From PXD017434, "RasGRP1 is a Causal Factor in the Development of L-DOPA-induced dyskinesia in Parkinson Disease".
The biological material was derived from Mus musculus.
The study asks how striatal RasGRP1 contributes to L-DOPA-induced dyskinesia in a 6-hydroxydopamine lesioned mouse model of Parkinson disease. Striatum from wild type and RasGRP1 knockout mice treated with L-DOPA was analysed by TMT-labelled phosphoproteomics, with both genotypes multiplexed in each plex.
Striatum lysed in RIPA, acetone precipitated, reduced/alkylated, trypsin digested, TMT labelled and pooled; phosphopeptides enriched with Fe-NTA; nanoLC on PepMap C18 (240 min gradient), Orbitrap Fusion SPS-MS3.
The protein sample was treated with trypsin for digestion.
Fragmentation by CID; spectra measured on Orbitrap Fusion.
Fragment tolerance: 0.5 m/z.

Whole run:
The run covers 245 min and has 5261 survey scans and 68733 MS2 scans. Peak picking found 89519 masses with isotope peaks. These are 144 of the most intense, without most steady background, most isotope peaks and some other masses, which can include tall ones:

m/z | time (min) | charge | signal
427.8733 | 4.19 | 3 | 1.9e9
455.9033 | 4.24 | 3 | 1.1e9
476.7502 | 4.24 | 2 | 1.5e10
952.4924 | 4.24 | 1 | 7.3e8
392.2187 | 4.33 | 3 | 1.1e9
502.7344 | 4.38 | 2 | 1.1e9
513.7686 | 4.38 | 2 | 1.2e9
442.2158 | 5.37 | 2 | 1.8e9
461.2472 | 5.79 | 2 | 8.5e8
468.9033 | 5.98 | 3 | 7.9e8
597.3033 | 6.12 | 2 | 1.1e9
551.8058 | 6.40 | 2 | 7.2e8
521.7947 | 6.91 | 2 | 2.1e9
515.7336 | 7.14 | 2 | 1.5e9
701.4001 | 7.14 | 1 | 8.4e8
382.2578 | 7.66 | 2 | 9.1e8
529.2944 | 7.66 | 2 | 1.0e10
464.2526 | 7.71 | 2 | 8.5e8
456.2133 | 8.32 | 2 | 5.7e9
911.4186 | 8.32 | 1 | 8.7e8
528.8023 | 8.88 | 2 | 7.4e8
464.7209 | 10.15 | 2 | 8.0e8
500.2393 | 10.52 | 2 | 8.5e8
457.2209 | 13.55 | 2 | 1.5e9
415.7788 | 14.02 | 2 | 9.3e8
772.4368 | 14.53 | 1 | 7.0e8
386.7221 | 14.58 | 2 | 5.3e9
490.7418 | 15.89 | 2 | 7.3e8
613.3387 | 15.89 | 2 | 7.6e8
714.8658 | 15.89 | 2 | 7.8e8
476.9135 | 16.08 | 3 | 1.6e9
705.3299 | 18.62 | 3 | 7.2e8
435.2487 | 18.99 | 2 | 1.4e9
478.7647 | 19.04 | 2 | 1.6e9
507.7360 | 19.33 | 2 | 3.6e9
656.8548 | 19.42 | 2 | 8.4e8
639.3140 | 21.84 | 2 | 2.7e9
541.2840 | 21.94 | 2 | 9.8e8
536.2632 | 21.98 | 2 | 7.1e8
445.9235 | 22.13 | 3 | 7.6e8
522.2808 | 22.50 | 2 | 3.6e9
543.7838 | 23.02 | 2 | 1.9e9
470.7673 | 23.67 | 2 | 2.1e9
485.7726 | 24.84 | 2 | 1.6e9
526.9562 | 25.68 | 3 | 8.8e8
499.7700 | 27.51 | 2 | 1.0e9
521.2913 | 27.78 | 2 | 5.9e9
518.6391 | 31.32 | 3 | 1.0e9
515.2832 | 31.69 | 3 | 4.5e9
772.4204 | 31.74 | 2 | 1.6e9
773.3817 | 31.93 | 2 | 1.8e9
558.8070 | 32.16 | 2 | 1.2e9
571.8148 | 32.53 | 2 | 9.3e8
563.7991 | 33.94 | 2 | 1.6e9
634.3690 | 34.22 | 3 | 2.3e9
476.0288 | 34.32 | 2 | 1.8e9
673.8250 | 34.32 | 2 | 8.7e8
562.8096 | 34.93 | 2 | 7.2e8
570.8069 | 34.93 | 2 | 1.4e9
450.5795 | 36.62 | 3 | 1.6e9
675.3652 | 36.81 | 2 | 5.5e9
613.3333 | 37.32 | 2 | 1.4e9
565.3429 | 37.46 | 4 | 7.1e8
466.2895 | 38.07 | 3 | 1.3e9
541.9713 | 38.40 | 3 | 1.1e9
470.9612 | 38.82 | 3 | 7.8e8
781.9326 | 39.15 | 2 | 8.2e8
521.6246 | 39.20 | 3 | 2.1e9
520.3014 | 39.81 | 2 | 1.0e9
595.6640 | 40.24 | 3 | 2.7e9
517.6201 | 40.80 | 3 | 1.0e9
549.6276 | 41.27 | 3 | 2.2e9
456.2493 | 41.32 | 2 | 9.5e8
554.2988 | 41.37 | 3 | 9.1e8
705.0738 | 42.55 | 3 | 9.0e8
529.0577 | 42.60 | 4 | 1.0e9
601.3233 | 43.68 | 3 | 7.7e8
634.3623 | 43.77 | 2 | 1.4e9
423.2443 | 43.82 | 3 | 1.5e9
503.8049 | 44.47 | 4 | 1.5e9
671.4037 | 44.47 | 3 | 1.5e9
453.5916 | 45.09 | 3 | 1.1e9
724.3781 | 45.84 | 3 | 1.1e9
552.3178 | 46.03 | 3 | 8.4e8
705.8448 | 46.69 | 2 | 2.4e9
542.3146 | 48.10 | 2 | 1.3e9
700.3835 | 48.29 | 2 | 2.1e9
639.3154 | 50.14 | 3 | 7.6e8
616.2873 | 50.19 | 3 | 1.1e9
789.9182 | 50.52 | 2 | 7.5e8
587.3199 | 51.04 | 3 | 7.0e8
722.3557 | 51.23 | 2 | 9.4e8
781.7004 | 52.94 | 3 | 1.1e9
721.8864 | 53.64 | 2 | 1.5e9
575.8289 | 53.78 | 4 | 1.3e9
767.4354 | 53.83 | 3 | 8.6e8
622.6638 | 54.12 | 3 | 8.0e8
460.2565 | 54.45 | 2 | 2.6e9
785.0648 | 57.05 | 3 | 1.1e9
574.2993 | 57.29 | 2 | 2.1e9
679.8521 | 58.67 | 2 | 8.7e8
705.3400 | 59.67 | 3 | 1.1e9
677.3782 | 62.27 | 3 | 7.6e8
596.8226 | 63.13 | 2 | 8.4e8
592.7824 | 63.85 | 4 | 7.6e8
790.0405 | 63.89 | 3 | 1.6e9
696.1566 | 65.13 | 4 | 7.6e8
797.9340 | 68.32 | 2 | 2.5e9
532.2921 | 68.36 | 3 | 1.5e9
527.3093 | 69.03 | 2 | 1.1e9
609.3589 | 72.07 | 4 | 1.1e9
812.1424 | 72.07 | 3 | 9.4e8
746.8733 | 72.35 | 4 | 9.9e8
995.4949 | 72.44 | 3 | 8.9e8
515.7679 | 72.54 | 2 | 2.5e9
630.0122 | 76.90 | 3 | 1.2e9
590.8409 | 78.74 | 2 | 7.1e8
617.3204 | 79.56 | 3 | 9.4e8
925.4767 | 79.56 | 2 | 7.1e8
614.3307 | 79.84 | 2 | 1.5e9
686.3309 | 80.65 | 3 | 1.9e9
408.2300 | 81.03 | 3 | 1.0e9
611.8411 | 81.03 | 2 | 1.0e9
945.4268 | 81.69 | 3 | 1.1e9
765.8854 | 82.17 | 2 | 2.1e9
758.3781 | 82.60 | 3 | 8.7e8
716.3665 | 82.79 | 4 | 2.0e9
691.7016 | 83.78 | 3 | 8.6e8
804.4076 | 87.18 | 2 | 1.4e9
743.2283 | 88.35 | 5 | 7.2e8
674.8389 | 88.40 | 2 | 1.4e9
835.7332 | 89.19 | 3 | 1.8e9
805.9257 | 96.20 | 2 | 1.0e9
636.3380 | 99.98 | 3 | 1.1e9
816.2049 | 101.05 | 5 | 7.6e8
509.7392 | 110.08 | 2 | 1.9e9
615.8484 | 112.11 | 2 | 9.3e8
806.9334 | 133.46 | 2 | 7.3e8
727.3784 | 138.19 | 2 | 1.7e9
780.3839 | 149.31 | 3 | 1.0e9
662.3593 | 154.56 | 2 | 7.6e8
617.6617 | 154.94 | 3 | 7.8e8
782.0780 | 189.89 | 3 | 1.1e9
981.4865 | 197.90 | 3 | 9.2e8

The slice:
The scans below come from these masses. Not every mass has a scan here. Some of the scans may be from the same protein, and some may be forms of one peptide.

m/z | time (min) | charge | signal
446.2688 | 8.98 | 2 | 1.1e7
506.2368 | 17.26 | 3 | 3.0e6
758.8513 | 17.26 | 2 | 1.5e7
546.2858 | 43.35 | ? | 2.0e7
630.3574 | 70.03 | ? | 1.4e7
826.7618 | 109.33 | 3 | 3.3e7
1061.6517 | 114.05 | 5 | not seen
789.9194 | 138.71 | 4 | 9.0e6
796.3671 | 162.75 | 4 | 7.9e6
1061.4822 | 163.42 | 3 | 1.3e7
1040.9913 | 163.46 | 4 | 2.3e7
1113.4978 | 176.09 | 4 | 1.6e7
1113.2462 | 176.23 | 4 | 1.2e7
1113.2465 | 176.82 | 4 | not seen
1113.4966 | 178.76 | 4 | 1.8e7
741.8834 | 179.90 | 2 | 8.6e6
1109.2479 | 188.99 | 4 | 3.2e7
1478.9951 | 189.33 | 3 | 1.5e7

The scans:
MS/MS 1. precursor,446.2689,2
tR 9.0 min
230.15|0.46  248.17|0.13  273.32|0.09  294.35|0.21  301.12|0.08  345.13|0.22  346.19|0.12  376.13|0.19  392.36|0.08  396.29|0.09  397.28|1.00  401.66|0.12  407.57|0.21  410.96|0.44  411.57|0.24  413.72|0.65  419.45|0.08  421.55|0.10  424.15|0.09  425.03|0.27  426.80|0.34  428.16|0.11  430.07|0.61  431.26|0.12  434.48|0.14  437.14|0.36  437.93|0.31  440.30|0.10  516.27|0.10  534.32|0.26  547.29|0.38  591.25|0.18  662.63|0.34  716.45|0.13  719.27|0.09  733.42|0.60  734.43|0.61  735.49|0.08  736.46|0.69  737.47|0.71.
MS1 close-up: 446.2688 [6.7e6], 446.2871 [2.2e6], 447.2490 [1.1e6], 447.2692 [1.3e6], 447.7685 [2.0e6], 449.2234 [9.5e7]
ID: no reliable match

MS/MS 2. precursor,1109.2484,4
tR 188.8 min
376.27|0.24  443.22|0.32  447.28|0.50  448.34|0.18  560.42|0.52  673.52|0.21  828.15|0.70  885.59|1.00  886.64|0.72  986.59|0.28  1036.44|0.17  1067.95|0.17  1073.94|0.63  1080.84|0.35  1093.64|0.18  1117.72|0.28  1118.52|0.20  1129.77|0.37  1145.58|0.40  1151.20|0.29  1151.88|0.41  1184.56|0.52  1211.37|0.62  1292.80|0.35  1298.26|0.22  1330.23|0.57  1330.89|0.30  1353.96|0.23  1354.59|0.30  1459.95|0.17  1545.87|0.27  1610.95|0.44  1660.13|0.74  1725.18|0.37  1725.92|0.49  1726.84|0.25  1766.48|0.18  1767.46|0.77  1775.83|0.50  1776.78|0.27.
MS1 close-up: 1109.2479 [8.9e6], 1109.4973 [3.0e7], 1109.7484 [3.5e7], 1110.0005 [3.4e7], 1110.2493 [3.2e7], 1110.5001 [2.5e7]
ID: (tmt)-IDEPNTPYHNMIGDDEDAYSDS(ph)EGNEVMTPDILAK(tmt)
Confidence: 25%
Could also be: (tmt)-IDEPNTPYHNMIGDDEDAYS(ph)DSEGNEVMTPDILAK(tmt) (prob. 25%); (tmt)-IDEPNT(ph)PYHNMIGDDEDAYSDSEGNEVMTPDILAK(tmt) (prob. 15%); (tmt)-IDEPNTPYHNMIGDDEDAY(ph)SDSEGNEVMTPDILAK(tmt) (prob. 10%)
Source protein: Protein phosphatase inhibitor 2 (Ppp1r2, Q9DCL8)
What each peak is (best match): 885.59 y6 | 886.64 y6+i | 828.15 b12^2 | 560.42 y3 | 447.28 y2 | 1725.18 b28^2 | 443.22 y6^2 | 986.59 y7 | 1117.72 y8 | 376.27 y1 | 673.52 y4 | 1118.52 y8+i | 448.34 y2+i | 1766.48 b29-H2O^2 | 1093.64 b17^2 | 1036.44 b16^2 | 1459.95 y11 or b23^2

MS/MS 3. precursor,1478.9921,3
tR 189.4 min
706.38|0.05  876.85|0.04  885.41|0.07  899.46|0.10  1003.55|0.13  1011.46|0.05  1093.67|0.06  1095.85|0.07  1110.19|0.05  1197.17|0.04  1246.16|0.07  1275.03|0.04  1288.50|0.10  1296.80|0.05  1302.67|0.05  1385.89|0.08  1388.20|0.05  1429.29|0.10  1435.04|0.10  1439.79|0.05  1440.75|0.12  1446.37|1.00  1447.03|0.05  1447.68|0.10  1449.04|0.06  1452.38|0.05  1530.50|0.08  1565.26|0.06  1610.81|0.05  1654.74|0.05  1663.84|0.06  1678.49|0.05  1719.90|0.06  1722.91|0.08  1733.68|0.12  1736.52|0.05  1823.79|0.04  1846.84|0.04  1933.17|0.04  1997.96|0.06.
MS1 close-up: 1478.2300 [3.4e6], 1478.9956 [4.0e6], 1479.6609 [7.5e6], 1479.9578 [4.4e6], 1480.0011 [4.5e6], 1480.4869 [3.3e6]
ID: (tmt)-IDEPNTPYHNMIGDDEDAYSDSEGNEVMT(ph)PDILAK(tmt) as its M+1 isotope
Confidence: 35%
Could also be: (tmt)-IDEPNTPYHNMIGDDEDAYSDSEGN(deam)EVMT(ph)PDILAK(tmt) (prob. 20%); (tmt)-IDEPNTPYHN(deam)MIGDDEDAYSDSEGNEVMT(ph)PDILAK(tmt) (prob. 20%)
Source protein: Protein phosphatase inhibitor 2 (Ppp1r2, Q9DCL8), if the peptide is right
What each peak is (best match): 1446.37 parent-H3PO4^3 | 899.46 b6 | 885.41 y6 | 1093.67 b17^2 | 1302.67 b21-H2O^2 | 1654.74 b12 | 1447.03 y24^2 | 1823.79 b30^2

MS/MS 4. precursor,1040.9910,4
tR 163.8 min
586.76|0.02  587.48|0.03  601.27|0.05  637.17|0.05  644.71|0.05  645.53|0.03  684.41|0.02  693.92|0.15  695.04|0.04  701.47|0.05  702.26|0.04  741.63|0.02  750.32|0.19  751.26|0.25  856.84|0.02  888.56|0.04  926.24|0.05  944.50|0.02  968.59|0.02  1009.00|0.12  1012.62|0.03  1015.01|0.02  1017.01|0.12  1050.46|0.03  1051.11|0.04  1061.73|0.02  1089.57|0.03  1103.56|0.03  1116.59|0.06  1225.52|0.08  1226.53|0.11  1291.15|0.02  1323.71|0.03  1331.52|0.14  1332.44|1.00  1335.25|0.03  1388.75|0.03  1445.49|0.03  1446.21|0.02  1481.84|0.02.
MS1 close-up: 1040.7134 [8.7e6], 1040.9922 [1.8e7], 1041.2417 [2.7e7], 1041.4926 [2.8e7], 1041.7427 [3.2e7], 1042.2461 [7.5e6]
ID: not identified

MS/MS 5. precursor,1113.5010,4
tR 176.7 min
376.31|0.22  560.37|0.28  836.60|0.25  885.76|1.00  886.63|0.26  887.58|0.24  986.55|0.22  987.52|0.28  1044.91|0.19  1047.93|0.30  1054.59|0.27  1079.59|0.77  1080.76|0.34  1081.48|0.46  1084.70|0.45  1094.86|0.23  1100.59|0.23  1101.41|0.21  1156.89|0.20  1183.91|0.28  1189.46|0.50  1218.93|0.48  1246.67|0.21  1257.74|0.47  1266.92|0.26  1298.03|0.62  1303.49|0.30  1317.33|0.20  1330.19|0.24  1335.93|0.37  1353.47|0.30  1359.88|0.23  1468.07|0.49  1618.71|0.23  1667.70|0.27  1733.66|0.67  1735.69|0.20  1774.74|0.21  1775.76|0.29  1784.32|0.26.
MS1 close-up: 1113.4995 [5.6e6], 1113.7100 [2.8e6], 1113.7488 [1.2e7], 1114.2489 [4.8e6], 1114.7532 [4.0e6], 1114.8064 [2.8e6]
ID: (tmt)-IDEPNT(ph)PYHNM(ox)IGDDEDAYSDSEGNEVMTPDILAK(tmt) as its M+1 isotope
Confidence: 15%
Could also be: (tmt)-IDEPNTPYHNM(ox)IGDDEDAYS(ph)DSEGNEVMTPDILAK(tmt) as its M+1 isotope (prob. 10%); (tmt)-IDEPNTPYHNM(ox)IGDDEDAY(ph)SDSEGNEVMTPDILAK(tmt) as its M+1 isotope (prob. 10%); (tmt)-IDEPNTPYHNM(ox)IGDDEDAYSDS(ph)EGNEVMTPDILAK(tmt) as its M+1 isotope (prob. 10%)
Source protein: Protein phosphatase inhibitor 2 (Ppp1r2, Q9DCL8), if the peptide is right
What each peak is (best match): 885.76 y6 | 1468.07 b23^2 | 560.37 y3 | 886.63 y6+i | 1359.88 b21^2 | 1100.59 y8-NH3 | 376.31 y1 | 986.55 y7

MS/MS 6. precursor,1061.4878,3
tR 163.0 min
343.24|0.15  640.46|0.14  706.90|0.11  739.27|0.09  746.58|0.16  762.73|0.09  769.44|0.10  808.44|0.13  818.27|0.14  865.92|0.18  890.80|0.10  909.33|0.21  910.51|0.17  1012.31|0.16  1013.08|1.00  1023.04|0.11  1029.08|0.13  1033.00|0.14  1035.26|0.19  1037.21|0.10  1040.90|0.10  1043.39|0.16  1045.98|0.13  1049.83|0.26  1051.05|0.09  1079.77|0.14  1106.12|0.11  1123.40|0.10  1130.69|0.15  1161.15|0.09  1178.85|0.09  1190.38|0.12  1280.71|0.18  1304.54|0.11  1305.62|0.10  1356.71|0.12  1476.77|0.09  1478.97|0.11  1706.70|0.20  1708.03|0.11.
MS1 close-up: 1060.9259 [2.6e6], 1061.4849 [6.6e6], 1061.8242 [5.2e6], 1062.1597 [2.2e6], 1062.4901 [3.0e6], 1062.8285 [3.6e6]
ID: (tmt)-LPSVS(ph)DENENQLAGDGPAGLTTSEGAMGR
Confidence: 45%
Could also be: (tmt)-LPS(ph)VSDENENQLAGDGPAGLTTSEGAMGR (prob. 45%)
Source protein: Consortin (Cnst, Q8CBC4)
What each peak is (best match): 909.33 y9 | 1706.70 b13 | 1280.71 b9 | 1043.39 b18-H2O^2 | 343.24 b1 | 1029.08 parent-H3PO4^3 | 808.44 y8 | 1304.54 y14 | 1305.62 y14+i | 890.80 b15-H3PO4^2 | 739.27 y16^2

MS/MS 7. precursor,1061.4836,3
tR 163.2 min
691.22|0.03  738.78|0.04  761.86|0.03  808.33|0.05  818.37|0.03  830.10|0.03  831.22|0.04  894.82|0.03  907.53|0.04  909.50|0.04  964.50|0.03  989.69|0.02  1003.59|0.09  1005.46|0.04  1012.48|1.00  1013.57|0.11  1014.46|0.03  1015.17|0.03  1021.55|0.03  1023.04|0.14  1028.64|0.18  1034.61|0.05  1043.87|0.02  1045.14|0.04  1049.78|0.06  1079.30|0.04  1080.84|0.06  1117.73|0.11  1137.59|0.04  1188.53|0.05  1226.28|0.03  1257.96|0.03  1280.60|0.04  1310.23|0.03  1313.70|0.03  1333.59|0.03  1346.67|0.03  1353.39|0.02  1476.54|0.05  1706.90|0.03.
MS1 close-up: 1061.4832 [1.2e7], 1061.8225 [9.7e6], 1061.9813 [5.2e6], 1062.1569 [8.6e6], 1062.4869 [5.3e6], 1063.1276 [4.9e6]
ID: (tmt)-LPSVS(ph)DENENQLAGDGPAGLTTSEGAMGR
Confidence: 50%
Could also be: (tmt)-LPS(ph)VSDENENQLAGDGPAGLTTSEGAMGR (prob. 40%)
Source protein: Consortin (Cnst, Q8CBC4)
What each peak is (best match): 1028.64 parent-H3PO4^3 | 1003.59 b18-H3PO4^2 | 808.33 y8 | 909.50 y9 | 1137.59 b20^2 | 831.22 y18^2 | 1005.46 y10-NH3 | 1280.60 b9 | 738.78 y16^2 | 1079.30 y11 | 894.82 y19^2 | 1346.67 b24^2 | 1706.90 b13

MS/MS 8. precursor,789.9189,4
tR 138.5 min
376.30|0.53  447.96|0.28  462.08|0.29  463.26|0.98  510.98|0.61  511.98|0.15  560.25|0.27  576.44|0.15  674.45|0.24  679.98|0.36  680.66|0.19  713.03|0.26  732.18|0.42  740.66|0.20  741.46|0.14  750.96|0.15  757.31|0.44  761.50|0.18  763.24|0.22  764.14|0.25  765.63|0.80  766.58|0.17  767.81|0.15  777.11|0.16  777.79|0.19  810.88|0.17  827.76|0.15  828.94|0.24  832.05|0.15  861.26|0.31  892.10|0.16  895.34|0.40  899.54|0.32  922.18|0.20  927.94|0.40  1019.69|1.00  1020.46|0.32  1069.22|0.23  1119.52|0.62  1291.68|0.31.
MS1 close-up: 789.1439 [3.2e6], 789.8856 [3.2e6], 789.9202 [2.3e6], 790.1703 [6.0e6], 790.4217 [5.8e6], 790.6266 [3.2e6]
ID: (tmt)-TSAAS(ph)PPVVPSAEQPRPIVEEELSK(tmt)
Confidence: 80%
Could also be: (tmt)-TS(ph)AASPPVVPSAEQPRPIVEEELSK(tmt) (prob. 5%)
Source protein: Protein phosphatase inhibitor 2 (Ppp1r2, Q9DCL8)
What each peak is (best match): 1019.69 y16^2 | 463.26 y2 | 765.63 parent-H3PO4^4 | 1119.52 b9 | 376.30 y1 | 927.94 y14^2 | 679.98 y16^3 | 560.25 b4 | 713.03 y17^3 | 1069.22 y17^2 | 810.88 y20^3 | 892.10 y13^2 | 576.44 y3 | 827.76 y12^2

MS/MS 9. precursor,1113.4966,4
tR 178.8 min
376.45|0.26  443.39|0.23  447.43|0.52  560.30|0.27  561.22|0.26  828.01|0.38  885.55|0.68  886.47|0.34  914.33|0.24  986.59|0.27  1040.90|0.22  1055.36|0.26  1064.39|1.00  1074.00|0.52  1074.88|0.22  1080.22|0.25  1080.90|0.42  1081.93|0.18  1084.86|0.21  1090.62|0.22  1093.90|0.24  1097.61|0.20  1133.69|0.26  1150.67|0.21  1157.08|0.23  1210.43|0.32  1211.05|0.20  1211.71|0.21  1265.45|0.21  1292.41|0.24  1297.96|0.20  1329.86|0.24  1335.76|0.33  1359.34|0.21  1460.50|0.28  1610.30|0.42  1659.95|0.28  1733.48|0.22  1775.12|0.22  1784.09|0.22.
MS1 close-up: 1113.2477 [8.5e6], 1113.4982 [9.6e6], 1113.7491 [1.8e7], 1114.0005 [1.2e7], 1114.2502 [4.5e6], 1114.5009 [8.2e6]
ID: (tmt)-IDEPNTPYHNMIGDDEDAYSDS(ph)EGNEVM(ox)TPDILAK(tmt) as its M+1 isotope
Confidence: 25%
Could also be: (tmt)-IDEPNTPYHNMIGDDEDAYS(ph)DSEGNEVM(ox)TPDILAK(tmt) as its M+1 isotope (prob. 20%); (tmt)-IDEPNT(ph)PYHNMIGDDEDAYSDSEGNEVM(ox)TPDILAK(tmt) as its M+1 isotope (prob. 15%); (tmt)-IDEPNTPYHN(deam)MIGDDEDAYS(ph)DSEGNEVM(ox)TPDILAK(tmt) (prob. 10%)
Source protein: Protein phosphatase inhibitor 2 (Ppp1r2, Q9DCL8), if the peptide is right
What each peak is (best match): 885.55 y6 | 447.43 y2 | 828.01 b12^2 | 886.47 y6+i | 1210.43 b19^2 | 560.30 y3 | 986.59 y7 | 1133.69 y8 | 376.45 y1 | 914.33 b14^2 | 1093.90 b17^2 | 443.39 y6^2 | 1084.86 b17-H2O^2 or b17-NH3^2 | 1097.61 y17^2

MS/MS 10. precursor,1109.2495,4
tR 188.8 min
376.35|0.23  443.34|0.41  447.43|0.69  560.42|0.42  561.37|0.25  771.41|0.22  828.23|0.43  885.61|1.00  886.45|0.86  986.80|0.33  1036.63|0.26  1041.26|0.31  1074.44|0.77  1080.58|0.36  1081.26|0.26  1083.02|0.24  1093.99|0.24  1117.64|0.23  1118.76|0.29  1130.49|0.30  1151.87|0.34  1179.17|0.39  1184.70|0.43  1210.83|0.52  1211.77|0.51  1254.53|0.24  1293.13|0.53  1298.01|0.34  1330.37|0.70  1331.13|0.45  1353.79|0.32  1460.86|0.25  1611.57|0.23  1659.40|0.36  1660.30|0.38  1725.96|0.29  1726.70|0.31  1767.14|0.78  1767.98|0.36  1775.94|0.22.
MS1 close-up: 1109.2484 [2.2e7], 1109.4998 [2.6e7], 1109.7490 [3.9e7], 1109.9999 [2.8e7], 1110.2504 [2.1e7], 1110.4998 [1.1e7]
ID: (tmt)-IDEPNTPYHNMIGDDEDAYSDS(ph)EGNEVMTPDILAK(tmt)
Confidence: 25%
Could also be: (tmt)-IDEPNTPYHNMIGDDEDAYS(ph)DSEGNEVMTPDILAK(tmt) (prob. 20%); (tmt)-IDEPNT(ph)PYHNMIGDDEDAYSDSEGNEVMTPDILAK(tmt) (prob. 20%); (tmt)-IDEPNTPYHNMIGDDEDAY(ph)SDSEGNEVMTPDILAK(tmt) (prob. 15%)
Source protein: Protein phosphatase inhibitor 2 (Ppp1r2, Q9DCL8)
What each peak is (best match): 885.61 y6 | 447.43 y2 | 1210.83 b19^2 | 828.23 b12^2 | 560.42 y3 | 443.34 y6^2 | 1659.40 b27^2 | 986.80 y7 | 1726.70 b29-H3PO4^2 | 1254.53 b20^2 | 1117.64 y8 | 376.35 y1 | 771.41 b11^2 or y5-NH3

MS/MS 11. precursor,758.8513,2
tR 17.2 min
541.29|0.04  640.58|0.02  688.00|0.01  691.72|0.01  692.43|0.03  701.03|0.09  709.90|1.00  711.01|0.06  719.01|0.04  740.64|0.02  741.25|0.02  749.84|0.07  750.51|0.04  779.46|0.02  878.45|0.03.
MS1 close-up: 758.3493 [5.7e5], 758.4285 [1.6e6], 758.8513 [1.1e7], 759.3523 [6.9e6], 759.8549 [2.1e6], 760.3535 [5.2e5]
ID: (tmt)-QNS(ph)VSSNTSQR
Confidence: 90%
Source protein: Target of Myb1 membrane trafficking protein (Tom1, O88746)
What each peak is: 709.90 parent-H3PO4^2 | 749.84 parent-H2O^2 | 541.29 b3-H3PO4 | 878.45 y8 | 692.43 y6 | 779.46 y7 | 640.58 b4-H3PO4

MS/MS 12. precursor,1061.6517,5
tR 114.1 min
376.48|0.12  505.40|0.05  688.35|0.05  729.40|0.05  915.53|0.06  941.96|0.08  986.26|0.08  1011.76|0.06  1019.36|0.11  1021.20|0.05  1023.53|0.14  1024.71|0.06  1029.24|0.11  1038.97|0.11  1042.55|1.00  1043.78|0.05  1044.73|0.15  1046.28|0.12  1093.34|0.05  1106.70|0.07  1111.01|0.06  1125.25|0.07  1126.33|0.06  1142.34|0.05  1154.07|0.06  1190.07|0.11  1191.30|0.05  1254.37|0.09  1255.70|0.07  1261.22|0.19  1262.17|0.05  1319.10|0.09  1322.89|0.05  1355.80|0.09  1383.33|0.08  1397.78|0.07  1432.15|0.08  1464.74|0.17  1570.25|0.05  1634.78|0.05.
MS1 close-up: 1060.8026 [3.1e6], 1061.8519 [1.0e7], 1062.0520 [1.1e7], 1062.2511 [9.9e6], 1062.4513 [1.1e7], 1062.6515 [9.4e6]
ID: unidentified

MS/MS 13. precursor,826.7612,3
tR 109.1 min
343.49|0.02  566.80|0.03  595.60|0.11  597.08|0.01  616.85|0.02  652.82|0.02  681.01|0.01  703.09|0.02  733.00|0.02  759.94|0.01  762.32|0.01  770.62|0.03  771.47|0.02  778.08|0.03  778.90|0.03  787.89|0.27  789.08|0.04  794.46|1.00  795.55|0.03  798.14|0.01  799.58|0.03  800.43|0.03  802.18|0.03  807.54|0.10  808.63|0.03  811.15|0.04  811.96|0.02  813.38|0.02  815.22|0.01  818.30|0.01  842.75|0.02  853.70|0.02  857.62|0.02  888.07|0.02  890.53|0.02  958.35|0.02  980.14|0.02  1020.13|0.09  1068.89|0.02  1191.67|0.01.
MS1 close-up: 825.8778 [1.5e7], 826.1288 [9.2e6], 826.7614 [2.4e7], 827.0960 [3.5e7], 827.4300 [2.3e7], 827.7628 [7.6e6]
ID: (tmt)-LPNLAS(ph)PSAEGPPRPSPGTAPR
Confidence: 70%
Could also be: (tmt)-LPNLASPS(ph)AEGPPRPSPGTAPR (prob. 20%)
Source protein: Target of Myb1 membrane trafficking protein (Tom1, O88746)
What each peak is (best match): 794.46 parent-H3PO4^3 | 787.89 y16^2 | 595.60 y12^2 | 807.54 b6-H3PO4 | 1020.13 y20^2 | 800.43 b14-H3PO4^2 | 808.63 b6-H3PO4+i | 566.80 y11^2

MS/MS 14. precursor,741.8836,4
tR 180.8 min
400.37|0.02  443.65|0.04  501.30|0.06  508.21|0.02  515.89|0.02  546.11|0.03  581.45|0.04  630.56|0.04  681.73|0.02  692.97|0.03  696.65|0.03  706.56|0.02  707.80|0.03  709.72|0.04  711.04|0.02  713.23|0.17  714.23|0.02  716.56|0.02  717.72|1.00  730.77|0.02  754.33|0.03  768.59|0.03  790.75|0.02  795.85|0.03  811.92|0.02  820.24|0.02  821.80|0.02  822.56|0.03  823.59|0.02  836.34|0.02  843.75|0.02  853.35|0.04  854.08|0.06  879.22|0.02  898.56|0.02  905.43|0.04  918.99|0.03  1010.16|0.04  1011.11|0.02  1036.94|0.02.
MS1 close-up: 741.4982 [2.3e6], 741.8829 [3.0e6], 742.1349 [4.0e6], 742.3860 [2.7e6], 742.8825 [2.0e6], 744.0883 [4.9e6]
ID: (tmt)-K(tmt)GLEFPMTDLDMLS(ph)PIHTPQR
Confidence: 85%
Source protein: Target of Myb1 membrane trafficking protein (Tom1, O88746)
What each peak is: 717.72 parent-H3PO4^4 | 501.30 y4 | 1010.16 b14-H3PO4^2 | 581.45 y10-H3PO4^2 | 630.56 y10^2 | 918.99 b12^2

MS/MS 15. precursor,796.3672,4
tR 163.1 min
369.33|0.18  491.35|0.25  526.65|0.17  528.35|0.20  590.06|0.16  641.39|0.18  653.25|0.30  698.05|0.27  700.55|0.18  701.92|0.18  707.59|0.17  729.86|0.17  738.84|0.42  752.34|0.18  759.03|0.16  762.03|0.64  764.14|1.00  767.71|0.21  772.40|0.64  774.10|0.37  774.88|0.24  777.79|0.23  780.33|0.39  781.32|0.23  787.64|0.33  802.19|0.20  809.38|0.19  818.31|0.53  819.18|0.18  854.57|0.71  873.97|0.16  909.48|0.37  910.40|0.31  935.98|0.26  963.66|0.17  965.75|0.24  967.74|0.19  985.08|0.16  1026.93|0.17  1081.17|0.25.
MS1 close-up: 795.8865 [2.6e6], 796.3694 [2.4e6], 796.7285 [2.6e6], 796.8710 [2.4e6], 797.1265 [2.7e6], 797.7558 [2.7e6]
ID: (tmt)-LPS(ph)VSDENENQLAGDGPAGLTTSEGAMGR
Confidence: 30%
Could also be: (tmt)-LPSVS(ph)DENENQLAGDGPAGLTTSEGAMGR (prob. 30%)
Source protein: Consortin (Cnst, Q8CBC4), if the peptide is right
What each peak is (best match): 762.03 b11^2 | 738.84 y16^2 | 774.10 y17^2 | 909.48 y9 | 653.25 y14^2 | 491.35 y5 | 1081.17 b19^2

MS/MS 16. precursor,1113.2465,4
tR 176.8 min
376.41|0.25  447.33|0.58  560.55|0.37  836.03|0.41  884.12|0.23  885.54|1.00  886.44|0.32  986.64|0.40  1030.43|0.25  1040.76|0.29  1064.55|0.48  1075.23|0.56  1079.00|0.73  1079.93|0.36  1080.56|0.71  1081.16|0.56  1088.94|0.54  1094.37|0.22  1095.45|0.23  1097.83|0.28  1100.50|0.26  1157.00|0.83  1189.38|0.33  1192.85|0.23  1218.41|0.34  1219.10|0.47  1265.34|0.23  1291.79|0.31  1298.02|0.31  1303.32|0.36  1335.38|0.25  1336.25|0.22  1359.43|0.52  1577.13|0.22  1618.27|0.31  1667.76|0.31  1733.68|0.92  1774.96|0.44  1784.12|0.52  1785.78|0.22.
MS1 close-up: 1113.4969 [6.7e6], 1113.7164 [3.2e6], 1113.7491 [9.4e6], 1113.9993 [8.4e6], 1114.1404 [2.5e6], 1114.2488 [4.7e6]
ID: (tmt)-IDEPNT(ph)PYHNM(ox)IGDDEDAYSDSEGNEVMTPDILAK(tmt)
Confidence: 20%
Could also be: (tmt)-IDEPNTPYHNM(ox)IGDDEDAYS(ph)DSEGNEVMTPDILAK(tmt) (prob. 15%); (tmt)-IDEPNTPYHNM(ox)IGDDEDAYSDS(ph)EGNEVMTPDILAK(tmt) (prob. 10%); (tmt)-IDEPNTPYHNM(ox)IGDDEDAY(ph)SDSEGNEVMTPDILAK(tmt) (prob. 5%)
Source protein: Protein phosphatase inhibitor 2 (Ppp1r2, Q9DCL8), if the peptide is right
What each peak is (best match): 885.54 y6 | 447.33 y2 | 1088.94 parent-H3PO4^4 | 1359.43 b21^2 | 986.64 y7 | 560.55 y3 | 1218.41 y30^3 | 886.44 y6+i | 1040.76 y17-H2O^2 | 1100.50 y8-NH3 | 376.41 y1

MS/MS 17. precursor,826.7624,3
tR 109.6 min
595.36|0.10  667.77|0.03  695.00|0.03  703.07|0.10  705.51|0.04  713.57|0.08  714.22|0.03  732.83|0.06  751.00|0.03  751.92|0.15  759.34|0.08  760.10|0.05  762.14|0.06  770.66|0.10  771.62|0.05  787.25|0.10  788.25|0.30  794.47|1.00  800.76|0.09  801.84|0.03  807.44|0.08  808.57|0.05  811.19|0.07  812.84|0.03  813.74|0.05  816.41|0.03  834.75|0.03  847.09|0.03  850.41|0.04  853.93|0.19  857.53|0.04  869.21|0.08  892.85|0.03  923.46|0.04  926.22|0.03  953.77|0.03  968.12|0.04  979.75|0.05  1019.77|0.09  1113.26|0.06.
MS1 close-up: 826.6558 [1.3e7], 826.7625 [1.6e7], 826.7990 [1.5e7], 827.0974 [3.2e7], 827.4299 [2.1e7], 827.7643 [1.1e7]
ID: (tmt)-LPNLAS(ph)PSAEGPPRPSPGTAPR
Confidence: 55%
Source protein: Target of Myb1 membrane trafficking protein (Tom1, O88746), if the peptide is right
What each peak is: 794.47 parent-H3PO4^3 | 595.36 y12^2 | 787.25 y16^2 | 770.66 b13^2 | 1019.77 b19-H3PO4^2 or y21-H3PO4^2 | 807.44 b6-H3PO4 | 808.57 b6-H3PO4+i | 857.53 y18-H3PO4^2

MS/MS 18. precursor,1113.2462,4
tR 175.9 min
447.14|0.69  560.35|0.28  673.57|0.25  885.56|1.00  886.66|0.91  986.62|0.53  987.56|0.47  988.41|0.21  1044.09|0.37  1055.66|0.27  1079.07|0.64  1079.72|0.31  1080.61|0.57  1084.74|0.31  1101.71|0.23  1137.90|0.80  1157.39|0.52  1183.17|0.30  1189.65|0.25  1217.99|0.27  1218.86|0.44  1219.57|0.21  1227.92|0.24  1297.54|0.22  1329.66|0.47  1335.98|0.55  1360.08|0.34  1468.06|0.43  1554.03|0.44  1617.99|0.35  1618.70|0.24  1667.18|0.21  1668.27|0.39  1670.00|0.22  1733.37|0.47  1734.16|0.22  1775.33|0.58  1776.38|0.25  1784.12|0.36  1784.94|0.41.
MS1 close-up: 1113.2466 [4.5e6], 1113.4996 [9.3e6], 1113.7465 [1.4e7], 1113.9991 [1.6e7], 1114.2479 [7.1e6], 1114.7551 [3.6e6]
ID: (tmt)-IDEPNTPYHNM(ox)IGDDEDAYS(ph)DSEGNEVMTPDILAK(tmt)
Confidence: 25%
Could also be: (tmt)-IDEPNTPYHNM(ox)IGDDEDAYSDS(ph)EGNEVMTPDILAK(tmt) (prob. 25%); (tmt)-IDEPNT(ph)PYHNM(ox)IGDDEDAYSDSEGNEVMTPDILAK(tmt) (prob. 15%); (tmt)-IDEPNTPYHNM(ox)IGDDEDAY(ph)SDSEGNEVMTPDILAK(tmt) (prob. 15%)
Source protein: Protein phosphatase inhibitor 2 (Ppp1r2, Q9DCL8), if the peptide is right
What each peak is (best match): 885.56 y6 | 447.14 y2 | 986.62 y7 | 1218.86 b19^2 | 1468.06 b23^2 | 1044.09 b16^2 | 1617.99 b26^2 or b27-H3PO4^2 | 560.35 y3 | 673.57 y4 | 1101.71 b17^2 | 1667.18 b27^2

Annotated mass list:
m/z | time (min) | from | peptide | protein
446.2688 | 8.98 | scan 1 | unlabelled | -
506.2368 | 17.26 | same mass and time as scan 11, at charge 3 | (tmt)-QNS(ph)VSSNTSQR | Tom1
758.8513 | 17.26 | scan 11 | (tmt)-QNS(ph)VSSNTSQR | Tom1
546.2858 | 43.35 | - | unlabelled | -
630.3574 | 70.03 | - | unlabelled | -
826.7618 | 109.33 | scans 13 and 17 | (tmt)-LPNLAS(ph)PSAEGPPRPSPGTAPR (site uncertain) | Tom1
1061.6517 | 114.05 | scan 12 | unlabelled | -
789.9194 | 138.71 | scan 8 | (tmt)-TSAAS(ph)PPVVPSAEQPRPIVEEELSK(tmt) (site uncertain) | Ppp1r2
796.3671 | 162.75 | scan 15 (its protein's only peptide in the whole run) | (tmt)-LPS(ph)VSDENENQLAGDGPAGLTTSEGAMGR (only a guess) | Cnst, if the peptide is right (rests on one peptide)
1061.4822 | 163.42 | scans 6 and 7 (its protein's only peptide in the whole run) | (tmt)-LPSVS(ph)DENENQLAGDGPAGLTTSEGAMGR (site uncertain) | Cnst (rests on one peptide)
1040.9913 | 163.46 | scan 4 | unlabelled | -
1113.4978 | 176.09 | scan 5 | (tmt)-IDEPNT(ph)PYHNM(ox)IGDDEDAYSDSEGNEVMTPDILAK(tmt) as its M+1 isotope (only a guess) | Ppp1r2, if the peptide is right
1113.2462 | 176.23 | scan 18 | (tmt)-IDEPNTPYHNM(ox)IGDDEDAYS(ph)DSEGNEVMTPDILAK(tmt) (only a guess) | Ppp1r2, if the peptide is right
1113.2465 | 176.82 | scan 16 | (tmt)-IDEPNT(ph)PYHNM(ox)IGDDEDAYSDSEGNEVMTPDILAK(tmt) (only a guess) | Ppp1r2, if the peptide is right
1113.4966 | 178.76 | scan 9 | (tmt)-IDEPNTPYHNMIGDDEDAYSDS(ph)EGNEVM(ox)TPDILAK(tmt) as its M+1 isotope (only a guess) | Ppp1r2, if the peptide is right
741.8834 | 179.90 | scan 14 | (tmt)-K(tmt)GLEFPMTDLDMLS(ph)PIHTPQR | Tom1
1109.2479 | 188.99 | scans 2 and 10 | (tmt)-IDEPNTPYHNMIGDDEDAYSDS(ph)EGNEVMTPDILAK(tmt) (site uncertain) | Ppp1r2
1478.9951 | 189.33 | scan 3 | (tmt)-IDEPNTPYHNMIGDDEDAYSDSEGNEVMT(ph)PDILAK(tmt) as its M+1 isotope (only a guess) | Ppp1r2, if the peptide is right

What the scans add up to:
- Scans 2, 8 and 10: 2 peptides of Protein phosphatase inhibitor 2 (Ppp1r2, Q9DCL8). These scans cover residues 19-43 and 69-103 of its 206 residues. Scans 3, 5, 9, 16 and 18 may belong here too.
- Scans 11, 13 and 14: 3 peptides of Target of Myb1 membrane trafficking protein (Tom1, O88746). These scans cover residues 147-167, 178-188 and 457-478 of its 492 residues. Scan 17 may belong here too.